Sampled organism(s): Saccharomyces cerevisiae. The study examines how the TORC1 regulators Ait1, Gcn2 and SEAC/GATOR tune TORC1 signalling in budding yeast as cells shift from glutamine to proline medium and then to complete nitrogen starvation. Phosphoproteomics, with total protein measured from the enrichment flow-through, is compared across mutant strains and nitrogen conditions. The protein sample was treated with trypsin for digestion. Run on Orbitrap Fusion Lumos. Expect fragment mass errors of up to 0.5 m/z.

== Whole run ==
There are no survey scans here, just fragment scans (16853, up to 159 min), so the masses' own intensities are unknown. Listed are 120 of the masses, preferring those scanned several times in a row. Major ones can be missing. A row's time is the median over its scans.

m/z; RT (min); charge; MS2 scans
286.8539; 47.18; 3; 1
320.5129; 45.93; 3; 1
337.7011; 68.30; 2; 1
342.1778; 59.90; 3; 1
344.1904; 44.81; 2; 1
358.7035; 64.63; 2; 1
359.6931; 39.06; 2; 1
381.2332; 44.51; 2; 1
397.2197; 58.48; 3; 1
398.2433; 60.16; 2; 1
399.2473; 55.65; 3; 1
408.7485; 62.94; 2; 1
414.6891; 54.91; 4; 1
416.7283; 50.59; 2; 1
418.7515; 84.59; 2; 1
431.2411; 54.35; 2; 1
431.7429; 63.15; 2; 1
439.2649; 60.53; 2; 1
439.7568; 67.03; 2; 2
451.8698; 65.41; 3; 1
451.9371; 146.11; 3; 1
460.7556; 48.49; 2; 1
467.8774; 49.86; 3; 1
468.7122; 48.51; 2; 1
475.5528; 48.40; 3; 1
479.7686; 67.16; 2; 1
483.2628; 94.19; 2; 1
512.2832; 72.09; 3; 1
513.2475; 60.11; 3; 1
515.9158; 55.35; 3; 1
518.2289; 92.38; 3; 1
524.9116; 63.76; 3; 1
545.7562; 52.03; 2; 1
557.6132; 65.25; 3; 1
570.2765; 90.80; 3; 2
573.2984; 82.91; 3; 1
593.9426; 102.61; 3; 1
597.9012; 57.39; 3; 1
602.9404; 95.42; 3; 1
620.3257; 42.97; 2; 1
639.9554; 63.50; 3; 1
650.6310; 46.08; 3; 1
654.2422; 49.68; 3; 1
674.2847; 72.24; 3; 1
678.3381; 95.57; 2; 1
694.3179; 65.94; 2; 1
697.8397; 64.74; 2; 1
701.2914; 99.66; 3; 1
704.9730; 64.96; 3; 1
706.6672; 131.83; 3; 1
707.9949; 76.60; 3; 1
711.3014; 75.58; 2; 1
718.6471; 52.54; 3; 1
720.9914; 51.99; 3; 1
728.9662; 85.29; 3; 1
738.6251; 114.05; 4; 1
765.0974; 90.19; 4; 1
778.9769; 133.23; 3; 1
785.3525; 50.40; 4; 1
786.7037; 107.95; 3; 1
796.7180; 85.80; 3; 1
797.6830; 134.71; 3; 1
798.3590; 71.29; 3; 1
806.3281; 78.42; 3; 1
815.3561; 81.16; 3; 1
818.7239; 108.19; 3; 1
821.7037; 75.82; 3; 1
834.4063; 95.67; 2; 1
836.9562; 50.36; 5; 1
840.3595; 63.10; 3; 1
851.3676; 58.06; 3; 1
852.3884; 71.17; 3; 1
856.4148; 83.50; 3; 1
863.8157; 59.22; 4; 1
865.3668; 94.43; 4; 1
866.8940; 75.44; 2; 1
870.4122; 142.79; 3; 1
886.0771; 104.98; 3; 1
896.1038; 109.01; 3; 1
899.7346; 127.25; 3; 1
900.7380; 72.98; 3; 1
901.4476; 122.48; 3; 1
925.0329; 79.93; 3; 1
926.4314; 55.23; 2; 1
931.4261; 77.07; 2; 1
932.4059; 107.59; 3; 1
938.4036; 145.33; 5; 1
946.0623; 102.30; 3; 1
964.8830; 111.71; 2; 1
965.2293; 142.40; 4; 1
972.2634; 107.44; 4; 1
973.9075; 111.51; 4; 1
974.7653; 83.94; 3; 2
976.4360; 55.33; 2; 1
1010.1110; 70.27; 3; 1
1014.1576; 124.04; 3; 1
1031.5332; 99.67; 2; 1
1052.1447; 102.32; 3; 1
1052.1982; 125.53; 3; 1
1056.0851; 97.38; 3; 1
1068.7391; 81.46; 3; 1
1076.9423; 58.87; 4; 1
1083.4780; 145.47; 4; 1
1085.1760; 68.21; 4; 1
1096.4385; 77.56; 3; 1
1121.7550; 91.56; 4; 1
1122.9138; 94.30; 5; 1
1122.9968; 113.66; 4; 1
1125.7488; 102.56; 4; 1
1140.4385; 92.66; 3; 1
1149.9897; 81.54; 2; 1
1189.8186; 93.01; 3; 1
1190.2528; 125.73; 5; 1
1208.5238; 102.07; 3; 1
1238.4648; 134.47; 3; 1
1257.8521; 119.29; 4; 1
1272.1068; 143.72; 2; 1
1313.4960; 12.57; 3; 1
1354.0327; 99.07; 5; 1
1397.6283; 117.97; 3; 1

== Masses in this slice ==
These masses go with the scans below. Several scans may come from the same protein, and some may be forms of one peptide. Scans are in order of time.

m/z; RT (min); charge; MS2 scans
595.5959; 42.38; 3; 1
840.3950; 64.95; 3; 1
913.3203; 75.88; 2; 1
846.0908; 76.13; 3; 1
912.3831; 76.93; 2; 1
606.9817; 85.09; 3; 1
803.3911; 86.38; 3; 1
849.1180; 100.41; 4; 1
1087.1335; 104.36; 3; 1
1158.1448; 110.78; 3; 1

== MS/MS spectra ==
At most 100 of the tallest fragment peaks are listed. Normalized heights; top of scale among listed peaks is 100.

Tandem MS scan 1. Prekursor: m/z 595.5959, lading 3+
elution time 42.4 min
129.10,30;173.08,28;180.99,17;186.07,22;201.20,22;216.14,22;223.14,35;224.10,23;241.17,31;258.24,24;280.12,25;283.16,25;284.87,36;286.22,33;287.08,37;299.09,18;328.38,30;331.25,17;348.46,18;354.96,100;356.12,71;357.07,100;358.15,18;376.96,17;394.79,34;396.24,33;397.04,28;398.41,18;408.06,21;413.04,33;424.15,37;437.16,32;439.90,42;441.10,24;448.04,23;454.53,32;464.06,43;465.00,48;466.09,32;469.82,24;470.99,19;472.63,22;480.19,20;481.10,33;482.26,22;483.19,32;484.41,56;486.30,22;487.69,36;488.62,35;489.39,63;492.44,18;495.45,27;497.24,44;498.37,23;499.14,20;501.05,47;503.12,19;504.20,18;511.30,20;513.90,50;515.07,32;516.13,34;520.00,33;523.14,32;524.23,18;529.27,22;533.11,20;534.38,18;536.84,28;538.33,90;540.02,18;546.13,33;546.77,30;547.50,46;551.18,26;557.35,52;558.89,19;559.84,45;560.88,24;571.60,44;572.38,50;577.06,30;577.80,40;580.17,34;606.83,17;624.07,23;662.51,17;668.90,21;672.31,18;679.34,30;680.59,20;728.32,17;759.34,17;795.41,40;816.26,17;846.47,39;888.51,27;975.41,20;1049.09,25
Explained peaks:
- 672.31: y6
- 759.34: y7 +S
- 846.47: y8 +S
- 424.15: y8^2+
- 487.69: y9^2+ +Q
- 516.13: y10^2+ +G
- 580.17: y11^2+ +Q
- 624.07: y12^2+ +S
- 513.90: b10^2+
- 557.35: b11^2+ +S
- 408.06: b4-H2O
- 465.00: b10-H3PO4^2+
- 558.89: b12-H3PO4^2+
Peptide call: S[Phospho]GSNISQGQSSTGHTTR (confidence 45%); alternatively SGS[Phospho]NISQGQSSTGHTTR (confidence 40%)
Same sequence; the site is what is uncertain.
From: PAB1-binding protein 1 (PBP1, P53297)

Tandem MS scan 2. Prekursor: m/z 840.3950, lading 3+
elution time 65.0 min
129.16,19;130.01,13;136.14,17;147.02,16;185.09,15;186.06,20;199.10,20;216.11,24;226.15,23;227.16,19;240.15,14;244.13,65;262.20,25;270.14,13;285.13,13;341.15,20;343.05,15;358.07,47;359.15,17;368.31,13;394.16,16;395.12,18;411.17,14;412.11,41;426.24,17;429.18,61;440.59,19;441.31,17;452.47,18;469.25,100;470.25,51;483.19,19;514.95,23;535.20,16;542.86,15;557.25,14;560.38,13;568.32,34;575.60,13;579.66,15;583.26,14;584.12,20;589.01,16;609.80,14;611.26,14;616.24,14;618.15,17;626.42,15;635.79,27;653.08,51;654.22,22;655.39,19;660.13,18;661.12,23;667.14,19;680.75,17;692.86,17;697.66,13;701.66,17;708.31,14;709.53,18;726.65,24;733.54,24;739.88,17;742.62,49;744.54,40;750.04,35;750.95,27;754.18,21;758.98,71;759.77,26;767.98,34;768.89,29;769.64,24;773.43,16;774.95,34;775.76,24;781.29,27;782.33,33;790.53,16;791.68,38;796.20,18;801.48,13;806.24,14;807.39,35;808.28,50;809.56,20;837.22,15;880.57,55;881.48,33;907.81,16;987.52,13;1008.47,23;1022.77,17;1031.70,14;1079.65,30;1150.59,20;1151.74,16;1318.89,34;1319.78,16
Explained peaks:
- 147.02: y1 +K
- 469.25: y4 +PPQ
- 880.57: y8
- 1008.47: y10 +GA
- 1079.65: y11 +A
- 1150.59: y12 +A
- 1318.89: y14 +PA
- 660.13: y14^2+
- 244.13: b2 +NE
- 358.07: b3 +N
- 429.18: b4 +A
- 226.15: b2-H2O
- 341.15: b3-NH3
- 411.17: b4-H2O
- 216.11: a2
- 807.39: precursor-H3PO4^3+
- 359.15: b3 isotope
- 881.48: y8 isotope
- 1151.74: y12 isotope
- 1319.78: y14 isotope
Peptide call: NENAVSTDTST[Phospho]PAAAGAPEGKPPQK as its M+1 isotope (confidence 50%); alternatively NENAVS[Phospho]TDTSTPAAAGAPEGKPPQK as its M+1 isotope (confidence 20%); alternatively NENAVSTDTS[Phospho]TPAAAGAPEGKPPQK as its M+1 isotope (confidence 10%); alternatively NENAVST[Phospho]DTSTPAAAGAPEGKPPQK as its M+1 isotope (confidence 10%)
Same sequence; the site is what is uncertain.
From: PAB1-binding protein 1 (PBP1, P53297)

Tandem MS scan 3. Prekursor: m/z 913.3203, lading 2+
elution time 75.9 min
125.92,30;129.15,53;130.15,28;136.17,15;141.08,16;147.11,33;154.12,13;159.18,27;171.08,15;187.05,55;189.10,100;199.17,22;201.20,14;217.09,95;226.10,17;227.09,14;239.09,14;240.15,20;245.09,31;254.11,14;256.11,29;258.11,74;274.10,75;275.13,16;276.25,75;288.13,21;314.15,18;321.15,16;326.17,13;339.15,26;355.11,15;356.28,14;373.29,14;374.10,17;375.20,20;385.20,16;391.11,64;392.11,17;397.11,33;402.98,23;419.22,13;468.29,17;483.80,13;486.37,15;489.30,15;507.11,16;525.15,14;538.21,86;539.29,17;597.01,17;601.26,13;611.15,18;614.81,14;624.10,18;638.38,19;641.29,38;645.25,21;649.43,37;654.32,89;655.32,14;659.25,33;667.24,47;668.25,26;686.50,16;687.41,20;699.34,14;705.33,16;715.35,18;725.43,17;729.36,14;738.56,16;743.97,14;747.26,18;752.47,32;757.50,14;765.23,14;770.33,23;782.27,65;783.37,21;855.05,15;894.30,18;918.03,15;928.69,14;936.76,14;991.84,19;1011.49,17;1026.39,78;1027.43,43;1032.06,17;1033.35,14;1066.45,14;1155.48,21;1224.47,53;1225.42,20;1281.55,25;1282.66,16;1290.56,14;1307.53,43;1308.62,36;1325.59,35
Explained peaks:
- 147.11: y1 +K
- 276.25: y2 +E
- 391.11: y3 +D
- 538.21: y4 +F
- 667.24: y5 +E
- 782.27: y6 +D
- 1026.39: y8 +DE
- 1155.48: y9 +E
- 217.09: b2 +SE
- 274.10: b3 +G
- 129.15: y1-H2O
- 894.30: y7-NH3
- 1224.47: y10-H3PO4
- 1325.59: y11-H3PO4
- 199.17: b2-H2O
- 256.11: b3-H2O
- 385.20: b4-H2O
- 189.10: a2
- 375.20: a4
- 392.11: y3 isotope
- 539.29: y4 isotope
- 668.25: y5 isotope
- 783.37: y6 isotope
- 1027.43: y8 isotope
- 1225.42: y10-H3PO4 isotope
Peptide call: SEGETS[Phospho]EDEDEFDEK (confidence 65%); alternatively SEGET[Phospho]SEDEDEFDEK (confidence 30%)
Same sequence; the site is what is uncertain.
From: Glycerol 3-phosphate/dihydroxyacetone phosphate dual substrate-specific sn-1 acyltransferase (GPT2, A7A027)

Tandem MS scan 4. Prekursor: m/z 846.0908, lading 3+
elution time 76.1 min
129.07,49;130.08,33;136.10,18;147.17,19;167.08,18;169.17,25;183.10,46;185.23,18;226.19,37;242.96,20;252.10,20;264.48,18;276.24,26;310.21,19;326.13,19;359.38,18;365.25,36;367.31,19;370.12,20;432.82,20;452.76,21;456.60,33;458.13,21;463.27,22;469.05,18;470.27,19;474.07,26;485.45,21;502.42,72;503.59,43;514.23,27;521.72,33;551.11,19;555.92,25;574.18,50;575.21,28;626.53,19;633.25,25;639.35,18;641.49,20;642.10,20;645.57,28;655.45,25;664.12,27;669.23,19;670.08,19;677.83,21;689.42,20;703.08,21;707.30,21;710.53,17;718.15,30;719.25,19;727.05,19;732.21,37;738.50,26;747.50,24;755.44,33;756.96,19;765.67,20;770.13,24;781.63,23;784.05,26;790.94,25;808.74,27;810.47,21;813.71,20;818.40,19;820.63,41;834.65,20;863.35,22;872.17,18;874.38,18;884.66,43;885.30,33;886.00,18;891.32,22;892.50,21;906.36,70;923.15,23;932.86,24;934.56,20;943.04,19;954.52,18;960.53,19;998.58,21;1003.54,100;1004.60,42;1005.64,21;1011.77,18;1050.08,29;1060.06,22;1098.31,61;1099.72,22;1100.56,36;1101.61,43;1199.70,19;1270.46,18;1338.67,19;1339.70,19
Explained peaks:
- 738.50: y7
- 906.36: y9 +PA
- 1003.54: y10 +P
- 502.42: y10^2+
- 1100.56: y11 +P
- 276.24: b2 +KF
- 574.18: b5 +QAV
- 633.25: y6-H2O
- 884.66: y18-H3PO4^2+
- 626.53: b12-H3PO4^2+
- 1338.67: b13-H3PO4
- 820.63: y16^2+ or y17-H3PO4^2+
- 813.71: precursor-H3PO4^3+
- 1004.60: y10 isotope
- 1339.70: b13-H3PO4 isotope
Peptide call: KFQAVPKPTS[Phospho]NASPPPASSGFNAR (confidence 45%); alternatively KFQAVPKPTSNAS[Phospho]PPPASSGFNAR (confidence 30%); alternatively KFQAVPKPT[Phospho]SNASPPPASSGFNAR (confidence 25%)
Same sequence; the site is what is uncertain.
From: Protein BUR2 (BUR2, Q05949)

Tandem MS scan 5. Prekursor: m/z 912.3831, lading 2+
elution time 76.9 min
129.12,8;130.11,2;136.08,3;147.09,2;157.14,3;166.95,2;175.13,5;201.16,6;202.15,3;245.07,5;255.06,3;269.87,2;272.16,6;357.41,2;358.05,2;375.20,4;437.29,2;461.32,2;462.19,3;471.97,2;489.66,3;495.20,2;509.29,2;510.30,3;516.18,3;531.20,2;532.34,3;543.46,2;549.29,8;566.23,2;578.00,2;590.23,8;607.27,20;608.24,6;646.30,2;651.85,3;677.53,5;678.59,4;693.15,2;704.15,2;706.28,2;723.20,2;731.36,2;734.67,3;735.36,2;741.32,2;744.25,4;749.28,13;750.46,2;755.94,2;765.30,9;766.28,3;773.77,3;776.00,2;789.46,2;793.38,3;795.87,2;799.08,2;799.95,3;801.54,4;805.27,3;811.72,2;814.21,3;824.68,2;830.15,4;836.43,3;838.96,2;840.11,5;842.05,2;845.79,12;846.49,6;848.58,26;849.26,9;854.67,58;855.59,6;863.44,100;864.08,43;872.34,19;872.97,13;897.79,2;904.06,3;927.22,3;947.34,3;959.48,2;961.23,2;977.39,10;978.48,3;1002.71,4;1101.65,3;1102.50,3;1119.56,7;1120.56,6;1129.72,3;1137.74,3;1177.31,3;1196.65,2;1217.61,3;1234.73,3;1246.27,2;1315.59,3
Explained peaks:
- 175.13: y1 +R
- 375.20: y3 +IS
- 462.19: y4 +S
- 549.29: y5 +S
- 749.28: y7 +AE
- 272.16: b2 +RD
- 607.27: b5 +GYD
- 706.28: b6 +V
- 793.38: b7 +S
- 157.14: y1-H2O
- 731.36: y7-H2O
- 846.49: y8-H2O
- 1119.56: y11-H3PO4
- 255.06: b2-NH3
- 590.23: b5-NH3
- 977.39: b9-H3PO4
- 129.12: a1
- 765.30: a7
- 863.44: precursor-H3PO4^2+
- 136.08: Y immonium
- 608.24: b5 isotope
- 750.46: y7 isotope
- 978.48: b9-H3PO4 isotope
- 1120.56: y11-H3PO4 isotope
Peptide call: RDGYDVSS[Phospho]DAESSISR (confidence 95%)
From: Glycerol 3-phosphate/dihydroxyacetone phosphate dual substrate-specific sn-1 acyltransferase (GPT2, A7A027)

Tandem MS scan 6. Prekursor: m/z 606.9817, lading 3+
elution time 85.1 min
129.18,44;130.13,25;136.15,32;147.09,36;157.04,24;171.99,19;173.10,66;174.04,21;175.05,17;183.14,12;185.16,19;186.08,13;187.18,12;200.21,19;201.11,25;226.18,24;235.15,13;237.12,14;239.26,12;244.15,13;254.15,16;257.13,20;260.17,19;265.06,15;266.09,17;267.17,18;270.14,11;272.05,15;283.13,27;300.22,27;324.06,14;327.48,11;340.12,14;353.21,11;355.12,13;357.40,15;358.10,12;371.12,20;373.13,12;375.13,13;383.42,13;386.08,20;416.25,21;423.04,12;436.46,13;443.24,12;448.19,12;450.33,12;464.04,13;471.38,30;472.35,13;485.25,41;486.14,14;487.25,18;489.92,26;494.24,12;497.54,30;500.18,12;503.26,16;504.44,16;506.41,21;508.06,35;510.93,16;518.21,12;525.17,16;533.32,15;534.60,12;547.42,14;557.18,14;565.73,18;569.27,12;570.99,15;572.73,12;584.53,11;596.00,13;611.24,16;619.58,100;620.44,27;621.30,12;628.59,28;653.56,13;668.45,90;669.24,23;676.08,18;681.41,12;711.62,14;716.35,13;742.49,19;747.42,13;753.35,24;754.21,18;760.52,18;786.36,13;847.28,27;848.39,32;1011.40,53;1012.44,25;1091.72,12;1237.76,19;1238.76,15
Explained peaks:
- 147.09: y1 +K
- 260.17: y2 +L
- 485.25: y4 +PQ
- 742.49: y6 +RT
- 668.45: y11^2+
- 760.52: y13^2+ +AI
- 171.99: b2 +NG
- 300.22: b3 +Q
- 371.12: b4 +A
- 129.18: y1-H2O
- 283.13: b3-NH3
- 272.05: a3
- 569.27: y5-NH3 or y15^3+
- 619.58: y10^2+ or y11-H3PO4^2+
- 486.14: y4 isotope
Peptide call: NGQAIPS[Phospho]SLERTPQLK (confidence 90%); alternatively NGQAIPSS[Phospho]LERTPQLK (confidence 5%)
Same sequence; the site is what is uncertain.
From: Topoisomerase 1-associated factor 2 (TOF2, Q02208)

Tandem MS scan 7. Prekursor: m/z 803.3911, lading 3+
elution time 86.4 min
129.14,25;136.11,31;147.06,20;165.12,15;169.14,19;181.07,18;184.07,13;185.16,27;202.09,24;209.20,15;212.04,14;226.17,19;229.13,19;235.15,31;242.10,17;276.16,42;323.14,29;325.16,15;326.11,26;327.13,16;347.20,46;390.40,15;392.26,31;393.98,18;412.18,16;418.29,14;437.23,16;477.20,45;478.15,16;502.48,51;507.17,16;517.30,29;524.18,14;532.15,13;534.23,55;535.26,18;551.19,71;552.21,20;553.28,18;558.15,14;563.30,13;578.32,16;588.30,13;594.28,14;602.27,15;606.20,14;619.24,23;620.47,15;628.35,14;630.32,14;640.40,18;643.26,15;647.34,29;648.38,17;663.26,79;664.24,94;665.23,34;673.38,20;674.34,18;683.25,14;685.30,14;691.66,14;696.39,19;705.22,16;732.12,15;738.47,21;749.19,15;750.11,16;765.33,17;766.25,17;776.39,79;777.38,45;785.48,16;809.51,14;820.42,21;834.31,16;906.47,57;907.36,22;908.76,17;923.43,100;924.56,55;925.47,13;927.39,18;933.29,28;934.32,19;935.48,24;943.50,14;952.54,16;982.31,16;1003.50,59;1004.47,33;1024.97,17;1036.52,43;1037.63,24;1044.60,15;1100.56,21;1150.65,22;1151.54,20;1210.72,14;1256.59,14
Explained peaks:
- 507.17: y4
- 738.47: y7 +SSG
- 809.51: y8 +A
- 906.47: y9 +P
- 1003.50: y10 +P
- 502.48: y10^2+
- 1100.56: y11 +P
- 551.19: y11^2+
- 594.28: y12^2+ +S
- 276.16: b2 +FQ
- 347.20: b3 +A
- 1036.52: b9
- 1150.65: b10 +N
- 923.43: b18^2+
- 1024.97: b20^2+ +GF
- 229.13: y2-NH3
- 418.29: a4
- 907.36: y9 isotope
- 1004.47: y10 isotope
- 1037.63: b9 isotope
Peptide call: FQAVPKPT[Phospho]SNASPPPASSGFNAR (confidence 50%); alternatively FQAVPKPTS[Phospho]NASPPPASSGFNAR (confidence 40%); alternatively FQAVPKPTSNAS[Phospho]PPPASSGFNAR (confidence 10%)
Same sequence; the site is what is uncertain.
From: Protein BUR2 (BUR2, Q05949)

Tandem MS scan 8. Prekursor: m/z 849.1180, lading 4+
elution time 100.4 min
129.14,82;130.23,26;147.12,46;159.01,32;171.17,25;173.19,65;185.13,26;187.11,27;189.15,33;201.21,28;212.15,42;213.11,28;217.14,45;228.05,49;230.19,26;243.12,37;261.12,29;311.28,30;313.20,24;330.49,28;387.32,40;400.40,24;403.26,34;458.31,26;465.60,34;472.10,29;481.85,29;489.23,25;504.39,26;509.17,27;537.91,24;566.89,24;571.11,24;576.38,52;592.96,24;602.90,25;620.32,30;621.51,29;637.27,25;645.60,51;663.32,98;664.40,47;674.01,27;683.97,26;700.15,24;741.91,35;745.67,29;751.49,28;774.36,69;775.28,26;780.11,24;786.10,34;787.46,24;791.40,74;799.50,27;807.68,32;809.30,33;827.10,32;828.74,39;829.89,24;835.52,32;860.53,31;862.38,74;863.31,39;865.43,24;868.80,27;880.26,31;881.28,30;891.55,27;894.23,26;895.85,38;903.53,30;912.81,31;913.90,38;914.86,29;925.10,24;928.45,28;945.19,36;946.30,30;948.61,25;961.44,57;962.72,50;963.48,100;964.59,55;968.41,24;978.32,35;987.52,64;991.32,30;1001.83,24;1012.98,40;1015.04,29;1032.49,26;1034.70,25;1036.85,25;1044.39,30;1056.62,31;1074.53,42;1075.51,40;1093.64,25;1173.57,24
Explained peaks:
- 147.12: y1 +K
- 261.12: y2 +N
- 489.23: y4 +DL
- 576.38: y5 +S
- 663.32: y6 +S
- 791.40: y7 +Q
- 862.38: y8 +A
- 963.48: y9 +T
- 745.67: y20^3+
- 865.43: y23^3+ +DED
- 217.14: b2 +SE
- 403.26: b4 +GE
- 1044.39: b9
- 961.44: b16^2+
- 129.14: y1-H2O
- 243.12: y2-H2O
- 1173.57: y11-NH3
- 189.15: a2
- 664.40: y6 isotope
- 863.31: y8 isotope
- 964.59: y9 isotope
Peptide call: SEGETS[Phospho]EDEDEFDEKNPAIVQTAQSSDLNK as its M+1 isotope (confidence 80%); alternatively SEGET[Phospho]SEDEDEFDEKNPAIVQTAQSSDLNK as its M+1 isotope (confidence 15%)
Same sequence; the site is what is uncertain.
From: Glycerol 3-phosphate/dihydroxyacetone phosphate dual substrate-specific sn-1 acyltransferase (GPT2, A7A027)

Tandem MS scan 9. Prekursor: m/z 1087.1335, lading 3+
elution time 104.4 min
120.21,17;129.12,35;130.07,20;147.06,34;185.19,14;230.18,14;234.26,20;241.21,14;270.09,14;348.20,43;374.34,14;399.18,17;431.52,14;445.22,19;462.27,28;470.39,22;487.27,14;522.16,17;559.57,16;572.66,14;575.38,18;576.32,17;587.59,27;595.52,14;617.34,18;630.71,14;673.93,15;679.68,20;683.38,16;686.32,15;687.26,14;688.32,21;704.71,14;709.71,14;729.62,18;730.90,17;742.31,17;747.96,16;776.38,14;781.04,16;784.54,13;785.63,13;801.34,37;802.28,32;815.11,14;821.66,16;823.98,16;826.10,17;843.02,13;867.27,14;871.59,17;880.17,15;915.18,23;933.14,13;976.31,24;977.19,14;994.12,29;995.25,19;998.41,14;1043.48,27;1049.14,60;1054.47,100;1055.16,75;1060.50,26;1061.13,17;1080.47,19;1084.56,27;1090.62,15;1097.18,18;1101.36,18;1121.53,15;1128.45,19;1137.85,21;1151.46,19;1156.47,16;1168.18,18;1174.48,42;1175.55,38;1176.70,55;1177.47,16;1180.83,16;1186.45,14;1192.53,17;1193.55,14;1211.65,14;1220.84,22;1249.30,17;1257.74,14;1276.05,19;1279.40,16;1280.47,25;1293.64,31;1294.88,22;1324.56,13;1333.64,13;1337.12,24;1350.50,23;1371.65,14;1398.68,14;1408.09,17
Explained peaks:
- 147.06: y1 +K
- 234.26: y2 +S
- 348.20: y3 +N
- 462.27: y4 +N
- 575.38: y5 +I
- 1151.46: y10
- 994.12: y17^2+
- 1180.83: y20^2+ +EED
- 270.09: b2 +RI
- 399.18: b3 +E
- 470.39: b4 +A
- 617.34: b5 +F
- 1168.18: b19^2+
- 445.22: y4-NH3
- 686.32: b6-H3PO4
- 801.34: b7-H3PO4
- 1174.48: b10-H3PO4
- 1176.70: b20-H3PO4^2+
- 1293.64: b22-H3PO4^2+
- 129.12: a1 or y1-H2O
- 1054.47: precursor-H3PO4^3+
- 120.21: F immonium
- 1175.55: b10-H3PO4 isotope
Peptide call: RIEAFS[Phospho]DEEDFNETDNDRADSFINNSK as its M+1 isotope (confidence 85%); alternatively RIEAFSDEEDFNET[Phospho]DNDRADSFINNSK as its M+1 isotope (confidence 15%)
Same sequence; the site is what is uncertain.
From: Topoisomerase 1-associated factor 2 (TOF2, Q02208)

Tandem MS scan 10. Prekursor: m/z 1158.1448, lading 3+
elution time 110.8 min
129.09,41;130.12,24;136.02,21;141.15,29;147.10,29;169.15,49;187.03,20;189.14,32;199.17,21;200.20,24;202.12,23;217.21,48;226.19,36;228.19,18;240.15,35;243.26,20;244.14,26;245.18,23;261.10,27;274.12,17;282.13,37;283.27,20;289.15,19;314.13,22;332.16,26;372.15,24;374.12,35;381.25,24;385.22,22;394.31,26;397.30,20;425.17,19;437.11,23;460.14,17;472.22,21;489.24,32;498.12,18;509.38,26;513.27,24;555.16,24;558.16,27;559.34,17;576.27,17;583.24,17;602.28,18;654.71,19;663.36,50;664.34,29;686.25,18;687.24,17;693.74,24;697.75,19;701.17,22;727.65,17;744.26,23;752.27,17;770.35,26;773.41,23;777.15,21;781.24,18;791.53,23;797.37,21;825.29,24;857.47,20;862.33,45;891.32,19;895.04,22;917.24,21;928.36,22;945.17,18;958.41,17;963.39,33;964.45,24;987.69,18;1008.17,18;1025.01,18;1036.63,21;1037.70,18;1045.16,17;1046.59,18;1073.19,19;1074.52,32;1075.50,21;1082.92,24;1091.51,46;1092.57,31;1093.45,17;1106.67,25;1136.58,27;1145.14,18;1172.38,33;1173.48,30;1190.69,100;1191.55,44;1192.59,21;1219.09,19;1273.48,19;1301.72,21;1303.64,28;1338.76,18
Explained peaks:
- 147.10: y1 +K
- 261.10: y2 +N
- 374.12: y3 +L
- 489.24: y4 +D
- 576.27: y5 +S
- 663.36: y6 +S
- 791.53: y7 +Q
- 862.33: y8 +A
- 963.39: y9 +T
- 1091.51: y10 +Q
- 1190.69: y11 +V
- 1303.64: y12 +I
- 857.47: y16^2+
- 217.21: b2 +SE
- 274.12: b3 +G
- 129.09: y1-H2O
- 472.22: y4-NH3
- 1036.63: b18-H3PO4^2+
- 189.14: a2
- 964.45: y9 isotope
- 1092.57: y10 isotope
Peptide call: SEGET[Phospho]S[Phospho]EDEDEFDEKNPAIVQTAQSSDLNK (confidence 95%)
From: Glycerol 3-phosphate/dihydroxyacetone phosphate dual substrate-specific sn-1 acyltransferase (GPT2, A7A027)

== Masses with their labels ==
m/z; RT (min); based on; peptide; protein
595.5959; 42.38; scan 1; S[Phospho]GSNISQGQSSTGHTTR (site uncertain); PBP1
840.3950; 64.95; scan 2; NENAVSTDTST[Phospho]PAAAGAPEGKPPQK as its M+1 isotope (site uncertain); PBP1
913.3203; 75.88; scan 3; SEGETS[Phospho]EDEDEFDEK (site uncertain); GPT2
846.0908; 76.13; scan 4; KFQAVPKPTS[Phospho]NASPPPASSGFNAR (site uncertain); BUR2
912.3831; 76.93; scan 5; RDGYDVSS[Phospho]DAESSISR; GPT2
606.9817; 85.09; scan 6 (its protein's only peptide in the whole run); NGQAIPS[Phospho]SLERTPQLK (site uncertain); TOF2 (rests on one peptide)
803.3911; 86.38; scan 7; FQAVPKPT[Phospho]SNASPPPASSGFNAR (site uncertain); BUR2
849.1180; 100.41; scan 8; SEGETS[Phospho]EDEDEFDEKNPAIVQTAQSSDLNK as its M+1 isotope (site uncertain); GPT2
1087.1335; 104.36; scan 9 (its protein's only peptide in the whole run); RIEAFS[Phospho]DEEDFNETDNDRADSFINNSK as its M+1 isotope (site uncertain); TOF2 (rests on one peptide)
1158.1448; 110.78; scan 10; SEGET[Phospho]S[Phospho]EDEDEFDEKNPAIVQTAQSSDLNK; GPT2

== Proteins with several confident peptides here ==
- Scans 1 and 2: 2 peptides of PAB1-binding protein 1 (PBP1, P53297). These scans cover residues 345-369 and 451-467 of its 722 residues.
- Scans 3, 5, 8 and 10: 3 peptides of Glycerol 3-phosphate/dihydroxyacetone phosphate dual substrate-specific sn-1 acyltransferase (GPT2, A7A027). These scans cover residues 625-640 and 688-717 of its 743 residues.
- Scans 4 and 7: 2 peptides of Protein BUR2 (BUR2, Q05949). These scans cover residues 12-35 of its 395 residues.
- Scans 6 and 9: 2 peptides of Topoisomerase 1-associated factor 2 (TOF2, Q02208). These scans cover residues 392-418 and 668-683 of its 771 residues.